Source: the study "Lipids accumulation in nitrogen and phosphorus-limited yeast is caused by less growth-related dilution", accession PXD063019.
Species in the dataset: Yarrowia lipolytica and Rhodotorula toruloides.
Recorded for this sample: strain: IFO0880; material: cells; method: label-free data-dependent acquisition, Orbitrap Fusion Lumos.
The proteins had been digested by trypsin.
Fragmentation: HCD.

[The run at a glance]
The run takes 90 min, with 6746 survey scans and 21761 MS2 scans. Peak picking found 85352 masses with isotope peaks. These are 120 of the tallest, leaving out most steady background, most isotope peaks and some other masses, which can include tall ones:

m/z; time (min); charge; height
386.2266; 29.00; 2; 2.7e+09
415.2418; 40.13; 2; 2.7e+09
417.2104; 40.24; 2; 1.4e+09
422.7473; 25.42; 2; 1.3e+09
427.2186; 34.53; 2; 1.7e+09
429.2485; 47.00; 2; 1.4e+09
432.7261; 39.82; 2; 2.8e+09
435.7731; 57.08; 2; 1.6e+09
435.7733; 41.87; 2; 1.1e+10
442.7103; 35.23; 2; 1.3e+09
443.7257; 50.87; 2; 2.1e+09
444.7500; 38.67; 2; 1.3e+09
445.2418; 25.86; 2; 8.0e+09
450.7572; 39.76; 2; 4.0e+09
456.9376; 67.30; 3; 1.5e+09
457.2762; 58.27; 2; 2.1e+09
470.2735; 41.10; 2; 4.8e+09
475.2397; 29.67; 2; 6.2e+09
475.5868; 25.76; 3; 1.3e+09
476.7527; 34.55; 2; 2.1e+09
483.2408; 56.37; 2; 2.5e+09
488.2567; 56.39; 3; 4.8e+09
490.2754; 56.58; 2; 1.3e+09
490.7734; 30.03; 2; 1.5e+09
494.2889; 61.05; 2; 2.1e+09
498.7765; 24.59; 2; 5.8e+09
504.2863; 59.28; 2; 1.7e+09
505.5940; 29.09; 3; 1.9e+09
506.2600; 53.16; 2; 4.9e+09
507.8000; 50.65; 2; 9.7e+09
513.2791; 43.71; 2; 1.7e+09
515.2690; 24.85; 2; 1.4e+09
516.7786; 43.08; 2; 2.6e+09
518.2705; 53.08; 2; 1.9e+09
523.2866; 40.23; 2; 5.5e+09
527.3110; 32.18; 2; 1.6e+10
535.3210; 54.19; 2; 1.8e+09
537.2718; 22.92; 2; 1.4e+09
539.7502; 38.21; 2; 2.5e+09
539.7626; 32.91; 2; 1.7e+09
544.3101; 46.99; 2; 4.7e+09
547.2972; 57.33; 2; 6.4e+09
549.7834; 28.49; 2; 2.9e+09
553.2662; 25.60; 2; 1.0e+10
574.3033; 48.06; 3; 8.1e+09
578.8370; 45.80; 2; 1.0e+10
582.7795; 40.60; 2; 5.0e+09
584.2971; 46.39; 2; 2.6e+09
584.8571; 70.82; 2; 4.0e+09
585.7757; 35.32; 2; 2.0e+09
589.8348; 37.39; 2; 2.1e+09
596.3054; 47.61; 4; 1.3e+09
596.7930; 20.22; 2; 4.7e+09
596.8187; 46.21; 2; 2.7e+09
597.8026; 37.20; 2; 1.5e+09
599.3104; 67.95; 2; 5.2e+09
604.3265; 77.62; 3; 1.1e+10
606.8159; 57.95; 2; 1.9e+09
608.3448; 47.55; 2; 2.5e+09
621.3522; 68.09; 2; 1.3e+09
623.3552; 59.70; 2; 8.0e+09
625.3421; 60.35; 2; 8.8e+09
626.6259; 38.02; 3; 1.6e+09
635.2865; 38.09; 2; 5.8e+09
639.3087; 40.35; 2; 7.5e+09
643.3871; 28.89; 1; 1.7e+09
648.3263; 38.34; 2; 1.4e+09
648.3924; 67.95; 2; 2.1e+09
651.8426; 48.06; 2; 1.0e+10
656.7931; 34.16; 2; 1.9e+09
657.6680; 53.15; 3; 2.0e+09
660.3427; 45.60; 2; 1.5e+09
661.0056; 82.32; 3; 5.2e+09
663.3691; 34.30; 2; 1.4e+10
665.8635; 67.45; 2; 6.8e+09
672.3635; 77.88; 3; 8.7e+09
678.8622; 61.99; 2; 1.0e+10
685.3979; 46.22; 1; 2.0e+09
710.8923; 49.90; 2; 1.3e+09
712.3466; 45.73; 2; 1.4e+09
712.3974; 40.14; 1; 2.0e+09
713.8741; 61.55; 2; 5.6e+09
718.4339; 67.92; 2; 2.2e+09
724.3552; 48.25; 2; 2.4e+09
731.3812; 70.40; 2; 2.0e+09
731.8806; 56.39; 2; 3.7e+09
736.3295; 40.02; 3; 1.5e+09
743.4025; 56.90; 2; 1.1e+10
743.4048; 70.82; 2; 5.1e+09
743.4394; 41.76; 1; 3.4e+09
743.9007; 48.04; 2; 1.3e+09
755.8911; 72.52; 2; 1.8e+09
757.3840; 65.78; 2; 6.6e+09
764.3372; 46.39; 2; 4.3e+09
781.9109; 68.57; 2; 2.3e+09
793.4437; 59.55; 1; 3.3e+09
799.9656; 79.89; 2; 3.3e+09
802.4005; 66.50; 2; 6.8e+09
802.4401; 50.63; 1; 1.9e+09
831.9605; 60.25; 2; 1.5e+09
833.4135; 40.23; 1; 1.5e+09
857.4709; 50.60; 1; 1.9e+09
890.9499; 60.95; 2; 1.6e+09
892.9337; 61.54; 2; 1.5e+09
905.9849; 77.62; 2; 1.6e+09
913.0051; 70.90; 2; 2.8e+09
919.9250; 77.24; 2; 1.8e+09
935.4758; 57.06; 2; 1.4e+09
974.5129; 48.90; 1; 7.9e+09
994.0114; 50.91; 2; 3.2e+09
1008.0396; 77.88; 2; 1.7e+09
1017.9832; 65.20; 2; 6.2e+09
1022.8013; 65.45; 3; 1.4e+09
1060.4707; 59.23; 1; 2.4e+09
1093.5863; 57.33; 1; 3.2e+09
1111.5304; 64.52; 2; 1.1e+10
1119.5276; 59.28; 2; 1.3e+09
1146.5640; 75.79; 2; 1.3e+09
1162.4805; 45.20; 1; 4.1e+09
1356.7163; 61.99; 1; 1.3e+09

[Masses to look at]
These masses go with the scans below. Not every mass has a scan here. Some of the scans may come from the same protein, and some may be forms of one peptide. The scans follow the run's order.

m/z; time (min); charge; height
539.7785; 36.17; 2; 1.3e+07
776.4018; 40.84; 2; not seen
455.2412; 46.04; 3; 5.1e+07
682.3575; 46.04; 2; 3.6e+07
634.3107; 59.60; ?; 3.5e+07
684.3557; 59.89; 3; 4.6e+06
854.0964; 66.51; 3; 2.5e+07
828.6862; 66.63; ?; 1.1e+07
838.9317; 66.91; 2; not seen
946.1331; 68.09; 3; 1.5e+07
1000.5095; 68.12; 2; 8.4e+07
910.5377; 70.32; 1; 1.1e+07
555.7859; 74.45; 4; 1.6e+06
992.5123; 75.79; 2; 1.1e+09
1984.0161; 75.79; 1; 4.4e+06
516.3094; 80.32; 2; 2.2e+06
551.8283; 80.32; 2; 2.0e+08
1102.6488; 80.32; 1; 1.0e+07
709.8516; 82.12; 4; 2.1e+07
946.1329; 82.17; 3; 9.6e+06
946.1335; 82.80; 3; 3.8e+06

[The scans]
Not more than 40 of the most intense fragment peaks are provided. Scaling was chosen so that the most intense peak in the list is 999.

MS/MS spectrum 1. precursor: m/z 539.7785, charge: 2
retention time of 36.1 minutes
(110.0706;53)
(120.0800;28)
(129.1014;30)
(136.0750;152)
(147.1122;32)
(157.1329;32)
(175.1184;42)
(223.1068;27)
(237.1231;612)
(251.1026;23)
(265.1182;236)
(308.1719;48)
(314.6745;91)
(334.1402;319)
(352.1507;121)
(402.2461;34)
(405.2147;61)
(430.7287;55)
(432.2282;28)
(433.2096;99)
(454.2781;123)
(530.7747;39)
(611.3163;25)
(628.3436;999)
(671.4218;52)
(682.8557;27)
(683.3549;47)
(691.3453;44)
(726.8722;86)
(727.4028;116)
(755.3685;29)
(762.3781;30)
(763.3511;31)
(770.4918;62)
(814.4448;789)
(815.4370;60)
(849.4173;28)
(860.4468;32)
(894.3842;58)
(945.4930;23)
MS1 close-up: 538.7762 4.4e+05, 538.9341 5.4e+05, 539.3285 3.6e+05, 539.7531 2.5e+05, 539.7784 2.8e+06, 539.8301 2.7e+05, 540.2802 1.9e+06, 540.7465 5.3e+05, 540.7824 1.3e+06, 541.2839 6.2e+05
What it could be: {"TYSVPEVQR": "99%"}
Source protein: 3-isopropylmalate dehydrogenase (FGENESH: predicted gene_5.120, A0A0K3CAD4)
Ions assigned:
175.1184,y1
402.2461,y3
628.3436,y5
314.6745,y5(2+)
727.4028,y6
814.4448,y7
265.1182,b2
352.1507,b3
611.3163,y5-17
334.1402,b3-18
433.2096,b4-18
237.1231,a2
530.7747,prec-18(2+)
223.1068,int YS-28
251.1026,int YS
136.0750,Y immonium

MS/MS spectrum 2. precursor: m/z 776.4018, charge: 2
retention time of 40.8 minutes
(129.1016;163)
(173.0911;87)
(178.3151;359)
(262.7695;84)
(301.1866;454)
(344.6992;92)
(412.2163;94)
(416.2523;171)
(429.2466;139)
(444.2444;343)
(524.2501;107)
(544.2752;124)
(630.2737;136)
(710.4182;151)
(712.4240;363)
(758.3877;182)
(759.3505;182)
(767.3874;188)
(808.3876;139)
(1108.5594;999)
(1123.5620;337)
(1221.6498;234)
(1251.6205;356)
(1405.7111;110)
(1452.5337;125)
What it could be: {"KSDLPGPEALDQPGK": "90%"}
Source protein: BY PROTMAP: gi|472587821|gb|EMS25317.1| phospholipase A-2-activating protein [Rhodosporidium toruloides NP11] gi|647398882|emb|CDR43145.1| RHTO0S07e08812g1_1 [Rhodosporidium toruloides] (FGENESH: predicted gene_7.296, A0A0K3CHT3)
Ions assigned:
301.1866,y3
429.2466,y4
544.2752,y5
1108.5594,y11
1221.6498,y12
444.2444,b4
1123.5620,b11
1251.6205,b12
1405.7111,b14
129.1016,y1-18
412.2163,y4-17
416.2523,a4
767.3874,prec-18(2+)

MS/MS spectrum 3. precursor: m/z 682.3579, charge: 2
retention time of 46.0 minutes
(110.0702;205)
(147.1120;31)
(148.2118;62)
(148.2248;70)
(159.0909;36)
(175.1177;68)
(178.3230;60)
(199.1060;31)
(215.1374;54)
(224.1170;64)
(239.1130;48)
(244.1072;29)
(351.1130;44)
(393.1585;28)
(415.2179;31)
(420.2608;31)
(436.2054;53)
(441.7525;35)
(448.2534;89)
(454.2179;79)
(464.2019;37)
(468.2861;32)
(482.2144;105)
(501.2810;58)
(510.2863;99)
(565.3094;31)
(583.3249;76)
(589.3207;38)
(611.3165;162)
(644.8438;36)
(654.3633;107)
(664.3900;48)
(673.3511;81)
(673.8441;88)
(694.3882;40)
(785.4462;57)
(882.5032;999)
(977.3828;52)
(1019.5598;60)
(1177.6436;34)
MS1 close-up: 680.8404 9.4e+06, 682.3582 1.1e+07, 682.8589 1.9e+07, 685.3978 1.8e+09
What it could be: {"WGTHPTLRPEIG": "99%"}
Source protein: 3-isopropylmalate dehydrogenase (FGENESH: predicted gene_5.120, A0A0K3CAD4)
Ions assigned:
415.2179,y4
785.4462,y7
882.5032,y8
441.7525,y8(2+)
1019.5598,y9
510.2863,y9(2+)
1177.6436,y11
589.3207,y11(2+)
244.1072,b2
482.2144,b4
644.8438,b11(2+)
501.2810,y9-18(2+)
464.2019,b4-18
454.2179,a4
673.3511,prec-18(2+)
673.8441,prec-17(2+)
199.1060,int PT
215.1374,int TL
239.1130,int TH
694.3882,int PTLRPE
110.0702,H immonium
159.0909,W immonium

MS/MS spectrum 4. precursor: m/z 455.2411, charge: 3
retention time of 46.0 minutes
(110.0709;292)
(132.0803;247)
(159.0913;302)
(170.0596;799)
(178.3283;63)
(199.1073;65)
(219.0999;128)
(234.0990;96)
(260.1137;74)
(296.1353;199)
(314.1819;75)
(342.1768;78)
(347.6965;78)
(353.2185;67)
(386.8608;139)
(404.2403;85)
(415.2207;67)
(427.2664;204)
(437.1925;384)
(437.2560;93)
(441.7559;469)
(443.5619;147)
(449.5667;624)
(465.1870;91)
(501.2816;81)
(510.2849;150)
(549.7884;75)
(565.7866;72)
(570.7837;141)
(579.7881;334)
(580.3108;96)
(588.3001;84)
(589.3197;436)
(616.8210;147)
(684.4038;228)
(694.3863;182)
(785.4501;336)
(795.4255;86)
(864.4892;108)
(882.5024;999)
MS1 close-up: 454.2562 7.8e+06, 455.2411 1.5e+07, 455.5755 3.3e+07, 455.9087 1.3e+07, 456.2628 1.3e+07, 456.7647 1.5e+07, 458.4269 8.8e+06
The same neutral mass as scan 3, at another charge and at about the same time. Recurring here: that scan's y4, y7, y8, y8(2+), y9(2+) and y11(2+).
What it could be: {"WGTHPTLRPEIG": "99%"}
Source protein: 3-isopropylmalate dehydrogenase (FGENESH: predicted gene_5.120, A0A0K3CAD4)
Ions assigned:
415.2207,y4
684.4038,y6
785.4501,y7
882.5024,y8
441.7559,y8(2+)
510.2849,y9(2+)
589.3197,y11(2+)
588.3001,b10(2+)
864.4892,y8-18
501.2816,y9-18(2+)
580.3108,y11-18(2+)
579.7881,b10-17(2+)
449.5667,prec-17(3+)
199.1073,int PT
296.1353,int GTH
694.3863,int PTLRPE
110.0709,H immonium
159.0913,W immonium

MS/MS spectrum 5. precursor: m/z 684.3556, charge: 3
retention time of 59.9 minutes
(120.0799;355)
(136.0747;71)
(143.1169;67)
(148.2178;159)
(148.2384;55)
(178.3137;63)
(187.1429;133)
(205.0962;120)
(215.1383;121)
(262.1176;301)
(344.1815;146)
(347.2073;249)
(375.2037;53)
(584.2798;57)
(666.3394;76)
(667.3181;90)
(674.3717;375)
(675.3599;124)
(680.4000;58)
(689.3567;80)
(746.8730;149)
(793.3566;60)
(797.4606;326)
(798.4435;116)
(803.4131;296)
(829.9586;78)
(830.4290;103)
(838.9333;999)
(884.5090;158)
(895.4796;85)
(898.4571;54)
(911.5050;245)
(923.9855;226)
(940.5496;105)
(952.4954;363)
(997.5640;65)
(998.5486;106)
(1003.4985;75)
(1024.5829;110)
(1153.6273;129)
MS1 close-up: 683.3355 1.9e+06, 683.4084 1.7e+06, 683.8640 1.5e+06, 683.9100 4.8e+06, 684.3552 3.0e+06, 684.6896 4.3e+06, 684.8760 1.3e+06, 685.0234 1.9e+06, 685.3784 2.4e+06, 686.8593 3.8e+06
What it could be: {"FGGIAIDNHQNPLPESTLK": "99%"}
Source protein: 3-isopropylmalate dehydrogenase (FGENESH: predicted gene_5.120, A0A0K3CAD4)
Ions assigned:
674.3717,y6
884.5090,y8
998.5486,y9
746.8730,y13(2+)
803.4131,y14(2+)
838.9333,y15(2+)
895.4796,y16(2+)
923.9855,y17(2+)
952.4954,y18(2+)
205.0962,b2
262.1176,b3
375.2037,b4
584.2798,b11(2+)
347.2073,a4
187.1429,int TL-28
215.1383,int TL
120.0799,F immonium

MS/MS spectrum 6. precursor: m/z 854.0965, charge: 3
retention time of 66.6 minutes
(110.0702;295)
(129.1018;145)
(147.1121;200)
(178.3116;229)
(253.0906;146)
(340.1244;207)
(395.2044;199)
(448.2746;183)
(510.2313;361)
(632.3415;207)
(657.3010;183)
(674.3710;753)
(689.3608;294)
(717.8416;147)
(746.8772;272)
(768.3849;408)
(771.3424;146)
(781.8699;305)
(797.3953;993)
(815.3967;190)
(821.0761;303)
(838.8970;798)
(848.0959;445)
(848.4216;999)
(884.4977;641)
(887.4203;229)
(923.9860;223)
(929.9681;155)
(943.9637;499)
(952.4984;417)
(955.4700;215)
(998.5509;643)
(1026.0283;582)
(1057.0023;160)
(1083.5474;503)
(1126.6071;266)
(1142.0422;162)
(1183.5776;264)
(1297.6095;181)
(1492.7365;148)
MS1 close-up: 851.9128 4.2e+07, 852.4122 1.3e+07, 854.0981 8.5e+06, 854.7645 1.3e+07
Relative to scan 5, this peptide measures about 509.22 Da heavier. The peaks in common include scan 5's y6, y8, y9, y13(2+), y17(2+) and y18(2+). Moved by the same mass, divided by the ion's charge: that scan's b3 to 771.3424 (b8 here), b11(2+) to 838.8970 (b16(2+) here).
What it could be: {"VASHDFGGIAIDNHQNPLPESTLK": "99%"}
Source protein: 3-isopropylmalate dehydrogenase (FGENESH: predicted gene_5.120, A0A0K3CAD4)
Ions assigned:
147.1121,y1
448.2746,y4
674.3710,y6
884.4977,y8
998.5509,y9
1126.6071,y10
632.3415,y11(2+)
689.3608,y12(2+)
1492.7365,y13
746.8772,y13(2+)
923.9860,y17(2+)
952.4984,y18(2+)
1026.0283,y19(2+)
1083.5474,y20(2+)
768.3849,y21(3+)
797.3953,y22(3+)
821.0761,y23(3+)
395.2044,b4
510.2313,b5
657.3010,b6
771.3424,b8
955.4700,b10
1183.5776,b12
1297.6095,b13
717.8416,b14(2+)
781.8699,b15(2+)
838.8970,b16(2+)
887.4203,b17(2+)
943.9637,b18(2+)
1057.0023,b20(2+)
129.1018,y1-18
1142.0422,b22-18(2+)
848.0959,prec-18(3+)
848.4216,prec-17(3+)
340.1244,int SHD
110.0702,H immonium

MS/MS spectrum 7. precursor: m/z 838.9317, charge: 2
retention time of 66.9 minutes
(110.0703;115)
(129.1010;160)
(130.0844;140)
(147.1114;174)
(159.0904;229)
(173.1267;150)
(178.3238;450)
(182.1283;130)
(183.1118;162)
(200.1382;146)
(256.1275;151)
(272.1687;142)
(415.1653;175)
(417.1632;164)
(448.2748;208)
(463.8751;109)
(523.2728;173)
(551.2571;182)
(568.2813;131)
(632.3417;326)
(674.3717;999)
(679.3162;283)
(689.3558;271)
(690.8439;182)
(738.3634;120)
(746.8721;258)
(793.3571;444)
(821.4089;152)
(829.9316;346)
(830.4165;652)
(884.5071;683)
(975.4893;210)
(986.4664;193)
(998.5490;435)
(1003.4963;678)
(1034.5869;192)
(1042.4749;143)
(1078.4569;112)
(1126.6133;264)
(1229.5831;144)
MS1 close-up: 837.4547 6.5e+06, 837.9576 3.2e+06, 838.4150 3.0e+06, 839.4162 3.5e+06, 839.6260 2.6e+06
Compared with scan 5, the neutral mass is about 374.20 Da lighter. Recurring here: scan 5's y6, y8, y9 and y13(2+).
What it could be: {"AIDNHQNPLPESTLK": "99%"}
Source protein: 3-isopropylmalate dehydrogenase (FGENESH: predicted gene_5.120, A0A0K3CAD4)
Ions assigned:
147.1114,y1
448.2748,y4
674.3717,y6
884.5071,y8
998.5490,y9
1126.6133,y10
632.3417,y11(2+)
689.3558,y12(2+)
746.8721,y13(2+)
551.2571,b5
679.3162,b6
793.3571,b7
1003.4963,b9
1229.5831,b11
129.1010,y1-18
130.0844,y1-17
738.3634,y13-17(2+)
986.4664,b9-17
829.9316,prec-18(2+)
830.4165,prec-17(2+)
110.0703,H immonium

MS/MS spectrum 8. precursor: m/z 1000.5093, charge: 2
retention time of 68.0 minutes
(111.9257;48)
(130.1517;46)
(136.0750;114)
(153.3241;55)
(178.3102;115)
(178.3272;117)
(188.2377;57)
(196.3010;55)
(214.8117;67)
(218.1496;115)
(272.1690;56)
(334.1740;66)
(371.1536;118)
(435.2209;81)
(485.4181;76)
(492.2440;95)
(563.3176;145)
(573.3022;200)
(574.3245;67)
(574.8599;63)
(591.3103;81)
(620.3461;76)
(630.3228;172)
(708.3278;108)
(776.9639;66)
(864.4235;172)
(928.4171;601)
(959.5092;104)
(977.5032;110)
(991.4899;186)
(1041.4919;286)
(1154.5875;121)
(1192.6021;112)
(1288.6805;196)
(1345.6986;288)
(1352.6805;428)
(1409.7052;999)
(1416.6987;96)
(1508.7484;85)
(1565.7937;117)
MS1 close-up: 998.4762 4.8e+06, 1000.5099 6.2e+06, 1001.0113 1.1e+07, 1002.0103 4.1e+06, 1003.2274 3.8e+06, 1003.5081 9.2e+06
What it could be: {"GLYTGVGPTLIGYSM[Oxidation]QGAAK": "99%"}
Source protein: Mitochondrial carrier domain-containing protein (AAT19DRAFT_8889, A0A2T0AIH6)
Ions assigned:
218.1496,y2
708.3278,y7
928.4171,y9
1041.4919,y10
1154.5875,y11
1352.6805,y13
1409.7052,y14
1508.7484,y15
1565.7937,y16
334.1740,b3
435.2209,b4
492.2440,b5
591.3103,b6
959.5092,b10
977.5032,y10-64
1288.6805,y13-64
1345.6986,y14-64
573.3022,b6-18
630.3228,b7-18
563.3176,a6
991.4899,prec-18(2+)
136.0750,Y immonium

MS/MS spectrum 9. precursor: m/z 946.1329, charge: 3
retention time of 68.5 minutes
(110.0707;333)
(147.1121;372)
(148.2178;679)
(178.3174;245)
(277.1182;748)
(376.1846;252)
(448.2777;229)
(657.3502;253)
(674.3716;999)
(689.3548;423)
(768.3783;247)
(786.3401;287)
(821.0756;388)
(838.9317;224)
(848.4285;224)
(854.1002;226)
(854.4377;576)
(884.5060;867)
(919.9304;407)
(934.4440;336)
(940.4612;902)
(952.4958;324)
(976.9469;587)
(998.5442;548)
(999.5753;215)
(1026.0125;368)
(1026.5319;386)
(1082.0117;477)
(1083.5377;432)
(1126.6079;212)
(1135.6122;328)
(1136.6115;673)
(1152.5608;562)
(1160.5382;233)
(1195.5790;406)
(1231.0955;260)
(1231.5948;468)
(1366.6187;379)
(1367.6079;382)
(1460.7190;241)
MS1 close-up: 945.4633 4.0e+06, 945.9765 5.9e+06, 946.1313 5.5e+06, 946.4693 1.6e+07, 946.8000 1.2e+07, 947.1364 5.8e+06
Against scan 6, this peptide measures about 276.11 Da heavier. The peaks in common include scan 6's y8, y9, y10, y12(2+), y18(2+), y19(2+), y20(2+) and y23(3+). Moved by the same mass, divided by the ion's charge: that scan's b5 to 786.3401 (b7 here), b10 to 1231.5948 (b12 here), b15(2+) to 919.9304 (b17(2+) here), b16(2+) to 976.9469 (b18(2+) here), b18(2+) to 1082.0117 (b20(2+) here).
What it could be: {"FEVASHDFGGIAIDNHQNPLPESTLK": "99%"}
Source protein: 3-isopropylmalate dehydrogenase (FGENESH: predicted gene_5.120, A0A0K3CAD4)
Ions assigned:
147.1121,y1
448.2777,y4
674.3716,y6
884.5060,y8
998.5442,y9
1126.6079,y10
689.3548,y12(2+)
838.9317,y15(2+)
952.4958,y18(2+)
1026.0125,y19(2+)
1083.5377,y20(2+)
1195.5790,y22(2+)
1231.0955,y23(2+)
821.0756,y23(3+)
854.1002,y24(3+)
277.1182,b2
376.1846,b3
786.3401,b7
1160.5382,b11
1231.5948,b12
919.9304,b17(2+)
976.9469,b18(2+)
1082.0117,b20(2+)
657.3502,y6-17
940.4612,prec-17(3+)
110.0707,H immonium
854.4377,y24(3+)+i

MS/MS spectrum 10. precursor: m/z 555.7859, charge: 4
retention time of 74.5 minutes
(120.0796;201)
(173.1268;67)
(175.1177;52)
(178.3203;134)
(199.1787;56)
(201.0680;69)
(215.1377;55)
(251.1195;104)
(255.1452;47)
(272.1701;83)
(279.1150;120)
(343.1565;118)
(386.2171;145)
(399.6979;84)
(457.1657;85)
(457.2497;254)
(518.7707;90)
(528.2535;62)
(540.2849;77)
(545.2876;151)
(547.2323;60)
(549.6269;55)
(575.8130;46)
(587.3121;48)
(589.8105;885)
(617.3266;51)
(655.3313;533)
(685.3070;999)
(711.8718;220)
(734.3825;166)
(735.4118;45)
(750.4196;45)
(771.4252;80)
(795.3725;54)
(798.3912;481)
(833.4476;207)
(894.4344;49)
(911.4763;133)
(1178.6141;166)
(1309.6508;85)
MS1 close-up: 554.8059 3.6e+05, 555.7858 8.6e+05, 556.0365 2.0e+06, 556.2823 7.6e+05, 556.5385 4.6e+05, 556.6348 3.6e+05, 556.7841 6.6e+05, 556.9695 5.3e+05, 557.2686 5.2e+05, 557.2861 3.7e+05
What it could be: {"KLDHQLVDSAAMLIC[Nethylmaleimide]ANPR": "99%"}
Source protein: 3-isopropylmalate dehydrogenase (FGENESH: predicted gene_5.120, A0A0K3CAD4)
Ions assigned:
175.1177,y1
272.1701,y2
386.2171,y3
457.2497,y4
685.3070,y5
343.1565,y5(2+)
798.3912,y6
399.6979,y6(2+)
911.4763,y7
735.4118,b6
518.7707,b9(2+)
1178.6141,b11
589.8105,b11(2+)
1309.6508,b12
655.3313,b12(2+)
711.8718,b13(2+)
255.1452,y2-17
545.2876,b10-18(2+)

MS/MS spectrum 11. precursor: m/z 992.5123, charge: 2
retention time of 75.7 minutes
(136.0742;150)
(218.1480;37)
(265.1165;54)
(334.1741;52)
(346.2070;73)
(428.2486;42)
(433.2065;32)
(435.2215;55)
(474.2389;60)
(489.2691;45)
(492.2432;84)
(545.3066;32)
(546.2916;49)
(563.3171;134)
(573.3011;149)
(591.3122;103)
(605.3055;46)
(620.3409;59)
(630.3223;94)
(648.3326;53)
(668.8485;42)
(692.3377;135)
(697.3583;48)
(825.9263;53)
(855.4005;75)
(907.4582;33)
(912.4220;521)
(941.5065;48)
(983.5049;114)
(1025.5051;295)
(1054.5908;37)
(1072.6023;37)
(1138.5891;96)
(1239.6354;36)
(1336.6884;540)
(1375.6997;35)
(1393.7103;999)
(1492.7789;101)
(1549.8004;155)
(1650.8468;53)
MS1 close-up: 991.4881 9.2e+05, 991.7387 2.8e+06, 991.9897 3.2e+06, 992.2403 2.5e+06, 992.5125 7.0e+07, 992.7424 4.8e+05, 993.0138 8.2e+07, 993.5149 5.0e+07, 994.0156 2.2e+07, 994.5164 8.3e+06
Relative to scan 8, this peptide measures about 15.99 Da lighter. Shared peaks include that scan's b3, b4, b5, b6 and y2. Moved by the same mass: scan 8's y7 to 692.3377, y9 to 912.4220, y10 to 1025.5051, y11 to 1138.5891, y13 to 1336.6884.
What it could be: {"GLYTGVGPTLIGYSMQGAAK": "99%"}
Source protein: Mitochondrial carrier domain-containing protein (AAT19DRAFT_8889, A0A2T0AIH6)
Ions assigned:
218.1480,y2
346.2070,y4
605.3055,y6
692.3377,y7
855.4005,y8
912.4220,y9
1025.5051,y10
1138.5891,y11
1239.6354,y12
1336.6884,y13
668.8485,y13(2+)
1393.7103,y14
697.3583,y14(2+)
1492.7789,y15
1549.8004,y16
1650.8468,y17
825.9263,y17(2+)
907.4582,y18(2+)
334.1741,b3
435.2215,b4
492.2432,b5
591.3122,b6
648.3326,b7
1072.6023,b11
1375.6997,y14-18
573.3011,b6-18
630.3223,b7-18
941.5065,b10-18
1054.5908,b11-18
563.3171,a6
620.3409,a7
983.5049,prec-18(2+)
265.1165,int YT
136.0742,Y immonium

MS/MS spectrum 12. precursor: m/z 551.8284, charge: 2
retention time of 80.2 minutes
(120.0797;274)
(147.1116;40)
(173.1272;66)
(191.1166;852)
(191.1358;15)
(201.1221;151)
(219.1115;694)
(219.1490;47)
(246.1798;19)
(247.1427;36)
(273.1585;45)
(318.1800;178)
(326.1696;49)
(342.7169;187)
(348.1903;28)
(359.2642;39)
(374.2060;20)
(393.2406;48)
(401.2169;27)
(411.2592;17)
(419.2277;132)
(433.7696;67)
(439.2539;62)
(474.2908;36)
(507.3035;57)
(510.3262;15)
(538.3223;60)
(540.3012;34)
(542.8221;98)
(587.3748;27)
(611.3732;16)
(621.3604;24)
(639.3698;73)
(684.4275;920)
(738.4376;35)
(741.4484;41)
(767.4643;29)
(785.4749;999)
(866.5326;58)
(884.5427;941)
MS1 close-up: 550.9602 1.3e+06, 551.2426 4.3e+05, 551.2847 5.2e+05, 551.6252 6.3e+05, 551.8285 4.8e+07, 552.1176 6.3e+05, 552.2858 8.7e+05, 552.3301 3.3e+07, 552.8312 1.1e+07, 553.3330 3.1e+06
What it could be: {"AFVTPLDLVK": "99%"}
Source protein: Mitochondrial carrier domain-containing protein (AAT19DRAFT_8889, A0A2T0AIH6)
Ions assigned:
147.1116,y1
246.1798,y2
359.2642,y3
474.2908,y4
587.3748,y5
684.4275,y6
342.7169,y6(2+)
785.4749,y7
393.2406,y7(2+)
884.5427,y8
219.1115,b2
318.1800,b3
419.2277,b4
767.4643,y7-18
866.5326,y8-18
433.7696,y8-18(2+)
507.3035,y9-18(2+)
401.2169,b4-18
191.1166,a2
542.8221,prec-18(2+)
173.1272,int VT-28
201.1221,int VT
219.1490,int FV-28
247.1427,int FV
326.1696,int PLD
348.1903,int FVT
411.2592,int VTPL
439.2539,int PLDL
538.3223,int PLDLV
120.0797,F immonium

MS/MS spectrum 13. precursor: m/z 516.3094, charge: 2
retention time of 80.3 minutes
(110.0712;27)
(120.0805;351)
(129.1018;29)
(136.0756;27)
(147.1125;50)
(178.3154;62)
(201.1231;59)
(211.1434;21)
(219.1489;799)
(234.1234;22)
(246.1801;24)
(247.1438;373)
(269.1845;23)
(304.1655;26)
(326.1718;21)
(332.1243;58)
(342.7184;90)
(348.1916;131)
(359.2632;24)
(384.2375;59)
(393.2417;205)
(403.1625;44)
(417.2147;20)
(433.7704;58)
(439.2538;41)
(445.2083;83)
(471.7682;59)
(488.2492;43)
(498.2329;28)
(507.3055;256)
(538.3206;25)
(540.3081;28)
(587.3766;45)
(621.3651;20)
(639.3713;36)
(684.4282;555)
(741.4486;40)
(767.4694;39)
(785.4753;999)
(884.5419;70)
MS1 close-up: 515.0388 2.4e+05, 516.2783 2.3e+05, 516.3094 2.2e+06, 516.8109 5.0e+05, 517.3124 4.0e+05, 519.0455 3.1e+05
Compared with scan 12, the neutral mass is about 71.04 Da lighter. The two peak together, so the shorter may have broken off the longer in the ion source. Shared peaks include that scan's y2, y3, y5, y6, y6(2+), y7, y7(2+) and y8. Shifted by that mass: scan 12's b3 to 247.1438 (b2 here), b4 to 348.1916 (b3 here).
What it could be: {"FVTPLDLVK": "99%"}
Source protein: Mitochondrial carrier domain-containing protein (AAT19DRAFT_8889, A0A2T0AIH6)
Ions assigned:
147.1125,y1
246.1801,y2
359.2632,y3
587.3766,y5
684.4282,y6
342.7184,y6(2+)
785.4753,y7
393.2417,y7(2+)
884.5419,y8
247.1438,b2
348.1916,b3
129.1018,y1-18
767.4694,y7-18
384.2375,y7-18(2+)
433.7704,y8-18(2+)
219.1489,a2
507.3055,prec-18(2+)
201.1231,int VT
211.1434,int PL
326.1718,int PLD
439.2538,int PLDL
538.3206,int PLDLV
120.0805,F immonium

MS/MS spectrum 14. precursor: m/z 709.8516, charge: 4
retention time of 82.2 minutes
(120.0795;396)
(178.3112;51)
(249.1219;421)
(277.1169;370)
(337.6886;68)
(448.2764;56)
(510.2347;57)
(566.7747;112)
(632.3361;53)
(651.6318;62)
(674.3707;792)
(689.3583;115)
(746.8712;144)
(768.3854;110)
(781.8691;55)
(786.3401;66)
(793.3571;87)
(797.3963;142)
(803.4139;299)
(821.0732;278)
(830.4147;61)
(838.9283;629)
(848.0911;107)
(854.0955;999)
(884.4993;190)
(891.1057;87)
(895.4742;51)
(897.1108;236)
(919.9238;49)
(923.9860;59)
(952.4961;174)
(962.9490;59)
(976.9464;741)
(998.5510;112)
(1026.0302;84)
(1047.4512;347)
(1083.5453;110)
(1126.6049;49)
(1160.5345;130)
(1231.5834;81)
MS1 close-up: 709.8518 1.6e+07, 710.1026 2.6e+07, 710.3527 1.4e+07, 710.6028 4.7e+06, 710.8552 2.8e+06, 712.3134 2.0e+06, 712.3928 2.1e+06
Same neutral mass as scan 9, in a different charge state, but 14 min later. Shared peaks include that scan's y10, y12(2+), y15(2+), y18(2+), y19(2+), y20(2+), y23(3+) and y24(3+).
What it could be: {"FEVASHDFGGIAIDNHQNPLPESTLK": "99%"}
Source protein: 3-isopropylmalate dehydrogenase (FGENESH: predicted gene_5.120, A0A0K3CAD4)
Ions assigned:
448.2764,y4
674.3707,y6
337.6886,y6(2+)
884.4993,y8
998.5510,y9
1126.6049,y10
632.3361,y11(2+)
689.3583,y12(2+)
746.8712,y13(2+)
803.4139,y14(2+)
838.9283,y15(2+)
895.4742,y16(2+)
923.9860,y17(2+)
952.4961,y18(2+)
1026.0302,y19(2+)
1083.5453,y20(2+)
768.3854,y21(3+)
797.3963,y22(3+)
821.0732,y23(3+)
854.0955,y24(3+)
897.1108,y25(3+)
277.1169,b2
786.3401,b7
1047.4512,b10
1160.5345,b11
919.9238,b17(2+)
976.9464,b18(2+)
651.6318,b18(3+)
830.4147,y15-17(2+)
249.1219,a2
120.0795,F immonium

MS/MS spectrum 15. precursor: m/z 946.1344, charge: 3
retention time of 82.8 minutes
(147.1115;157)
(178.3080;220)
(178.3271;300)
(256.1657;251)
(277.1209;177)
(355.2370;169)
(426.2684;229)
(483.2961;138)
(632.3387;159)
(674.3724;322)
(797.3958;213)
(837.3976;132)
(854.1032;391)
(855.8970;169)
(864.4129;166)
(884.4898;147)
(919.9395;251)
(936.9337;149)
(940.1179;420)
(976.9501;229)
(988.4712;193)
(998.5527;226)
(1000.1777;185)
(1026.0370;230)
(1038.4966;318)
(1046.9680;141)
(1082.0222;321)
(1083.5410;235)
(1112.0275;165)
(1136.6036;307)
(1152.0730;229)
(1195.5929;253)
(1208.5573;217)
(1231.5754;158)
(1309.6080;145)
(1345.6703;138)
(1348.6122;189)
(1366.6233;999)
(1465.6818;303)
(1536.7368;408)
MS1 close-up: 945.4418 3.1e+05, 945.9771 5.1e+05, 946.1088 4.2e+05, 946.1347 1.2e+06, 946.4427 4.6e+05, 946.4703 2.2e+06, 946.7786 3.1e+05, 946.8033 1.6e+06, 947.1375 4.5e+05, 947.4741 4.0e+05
The same neutral mass as scan 14, at another charge. Shared peaks include scan 14's b17(2+), b18(2+), y6, y9, y11(2+), y19(2+), y20(2+) and y24(3+).
What it could be: {"FEVASHDFGGIAIDNHQNPLPESTLK": "90%"}
Source protein: 3-isopropylmalate dehydrogenase (FGENESH: predicted gene_5.120, A0A0K3CAD4)
Ions assigned:
147.1115,y1
674.3724,y6
998.5527,y9
632.3387,y11(2+)
1026.0370,y19(2+)
1083.5410,y20(2+)
1152.0730,y21(2+)
1195.5929,y22(2+)
854.1032,y24(3+)
277.1209,b2
1231.5754,b12
855.8970,b16(2+)
919.9395,b17(2+)
976.9501,b18(2+)
1082.0222,b20(2+)
355.2370,int GIAI

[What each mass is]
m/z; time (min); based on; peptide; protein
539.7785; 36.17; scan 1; TYSVPEVQR; 3-isopropylmalate dehydrogenase (A0A0K3CAD4)
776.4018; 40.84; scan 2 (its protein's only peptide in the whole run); KSDLPGPEALDQPGK; BY PROTMAP: gi|472587821|gb|EMS25317.1| phospholipase A-2-activating protein [Rhodosporidium toruloides NP11] gi|647398882|emb|CDR43145.1| RHTO0S07e08812g1_1 [Rhodosporidium toruloides] (A0A0K3CHT3) (rests on one peptide)
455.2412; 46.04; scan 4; WGTHPTLRPEIG; 3-isopropylmalate dehydrogenase (A0A0K3CAD4)
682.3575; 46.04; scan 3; WGTHPTLRPEIG; 3-isopropylmalate dehydrogenase (A0A0K3CAD4)
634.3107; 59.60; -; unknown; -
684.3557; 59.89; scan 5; FGGIAIDNHQNPLPESTLK; 3-isopropylmalate dehydrogenase (A0A0K3CAD4)
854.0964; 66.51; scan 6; VASHDFGGIAIDNHQNPLPESTLK; 3-isopropylmalate dehydrogenase (A0A0K3CAD4)
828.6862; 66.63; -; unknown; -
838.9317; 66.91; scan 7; AIDNHQNPLPESTLK; 3-isopropylmalate dehydrogenase (A0A0K3CAD4)
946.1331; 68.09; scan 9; FEVASHDFGGIAIDNHQNPLPESTLK; 3-isopropylmalate dehydrogenase (A0A0K3CAD4)
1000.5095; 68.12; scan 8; GLYTGVGPTLIGYSM[Oxidation]QGAAK; Mitochondrial carrier domain-containing protein (A0A2T0AIH6)
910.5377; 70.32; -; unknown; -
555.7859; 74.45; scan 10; KLDHQLVDSAAMLIC[Nethylmaleimide]ANPR; 3-isopropylmalate dehydrogenase (A0A0K3CAD4)
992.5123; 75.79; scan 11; GLYTGVGPTLIGYSMQGAAK; Mitochondrial carrier domain-containing protein (A0A2T0AIH6)
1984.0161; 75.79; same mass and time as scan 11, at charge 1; GLYTGVGPTLIGYSMQGAAK; Mitochondrial carrier domain-containing protein (A0A2T0AIH6)
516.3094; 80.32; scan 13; FVTPLDLVK; Mitochondrial carrier domain-containing protein (A0A2T0AIH6)
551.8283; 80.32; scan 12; AFVTPLDLVK; Mitochondrial carrier domain-containing protein (A0A2T0AIH6)
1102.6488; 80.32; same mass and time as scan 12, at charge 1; AFVTPLDLVK; Mitochondrial carrier domain-containing protein (A0A2T0AIH6)
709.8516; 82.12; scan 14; FEVASHDFGGIAIDNHQNPLPESTLK; 3-isopropylmalate dehydrogenase (A0A0K3CAD4)
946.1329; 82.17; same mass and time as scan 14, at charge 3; FEVASHDFGGIAIDNHQNPLPESTLK; 3-isopropylmalate dehydrogenase (A0A0K3CAD4)
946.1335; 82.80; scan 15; FEVASHDFGGIAIDNHQNPLPESTLK; 3-isopropylmalate dehydrogenase (A0A0K3CAD4)

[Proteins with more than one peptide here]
- Scans 1, 3, 4, 5, 6, 7, 9, 10, 14 and 15: 7 peptides of 3-isopropylmalate dehydrogenase (FGENESH: predicted gene_5.120, A0A0K3CAD4). These scans cover residues 36-61, 79-90, 165-173 and 222-240 of its 378 residues.
- Scans 8, 11, 12 and 13: 3 peptides of Mitochondrial carrier domain-containing protein (AAT19DRAFT_8889, A0A2T0AIH6). These scans cover residues 104-113 and 142-161 of its 384 residues.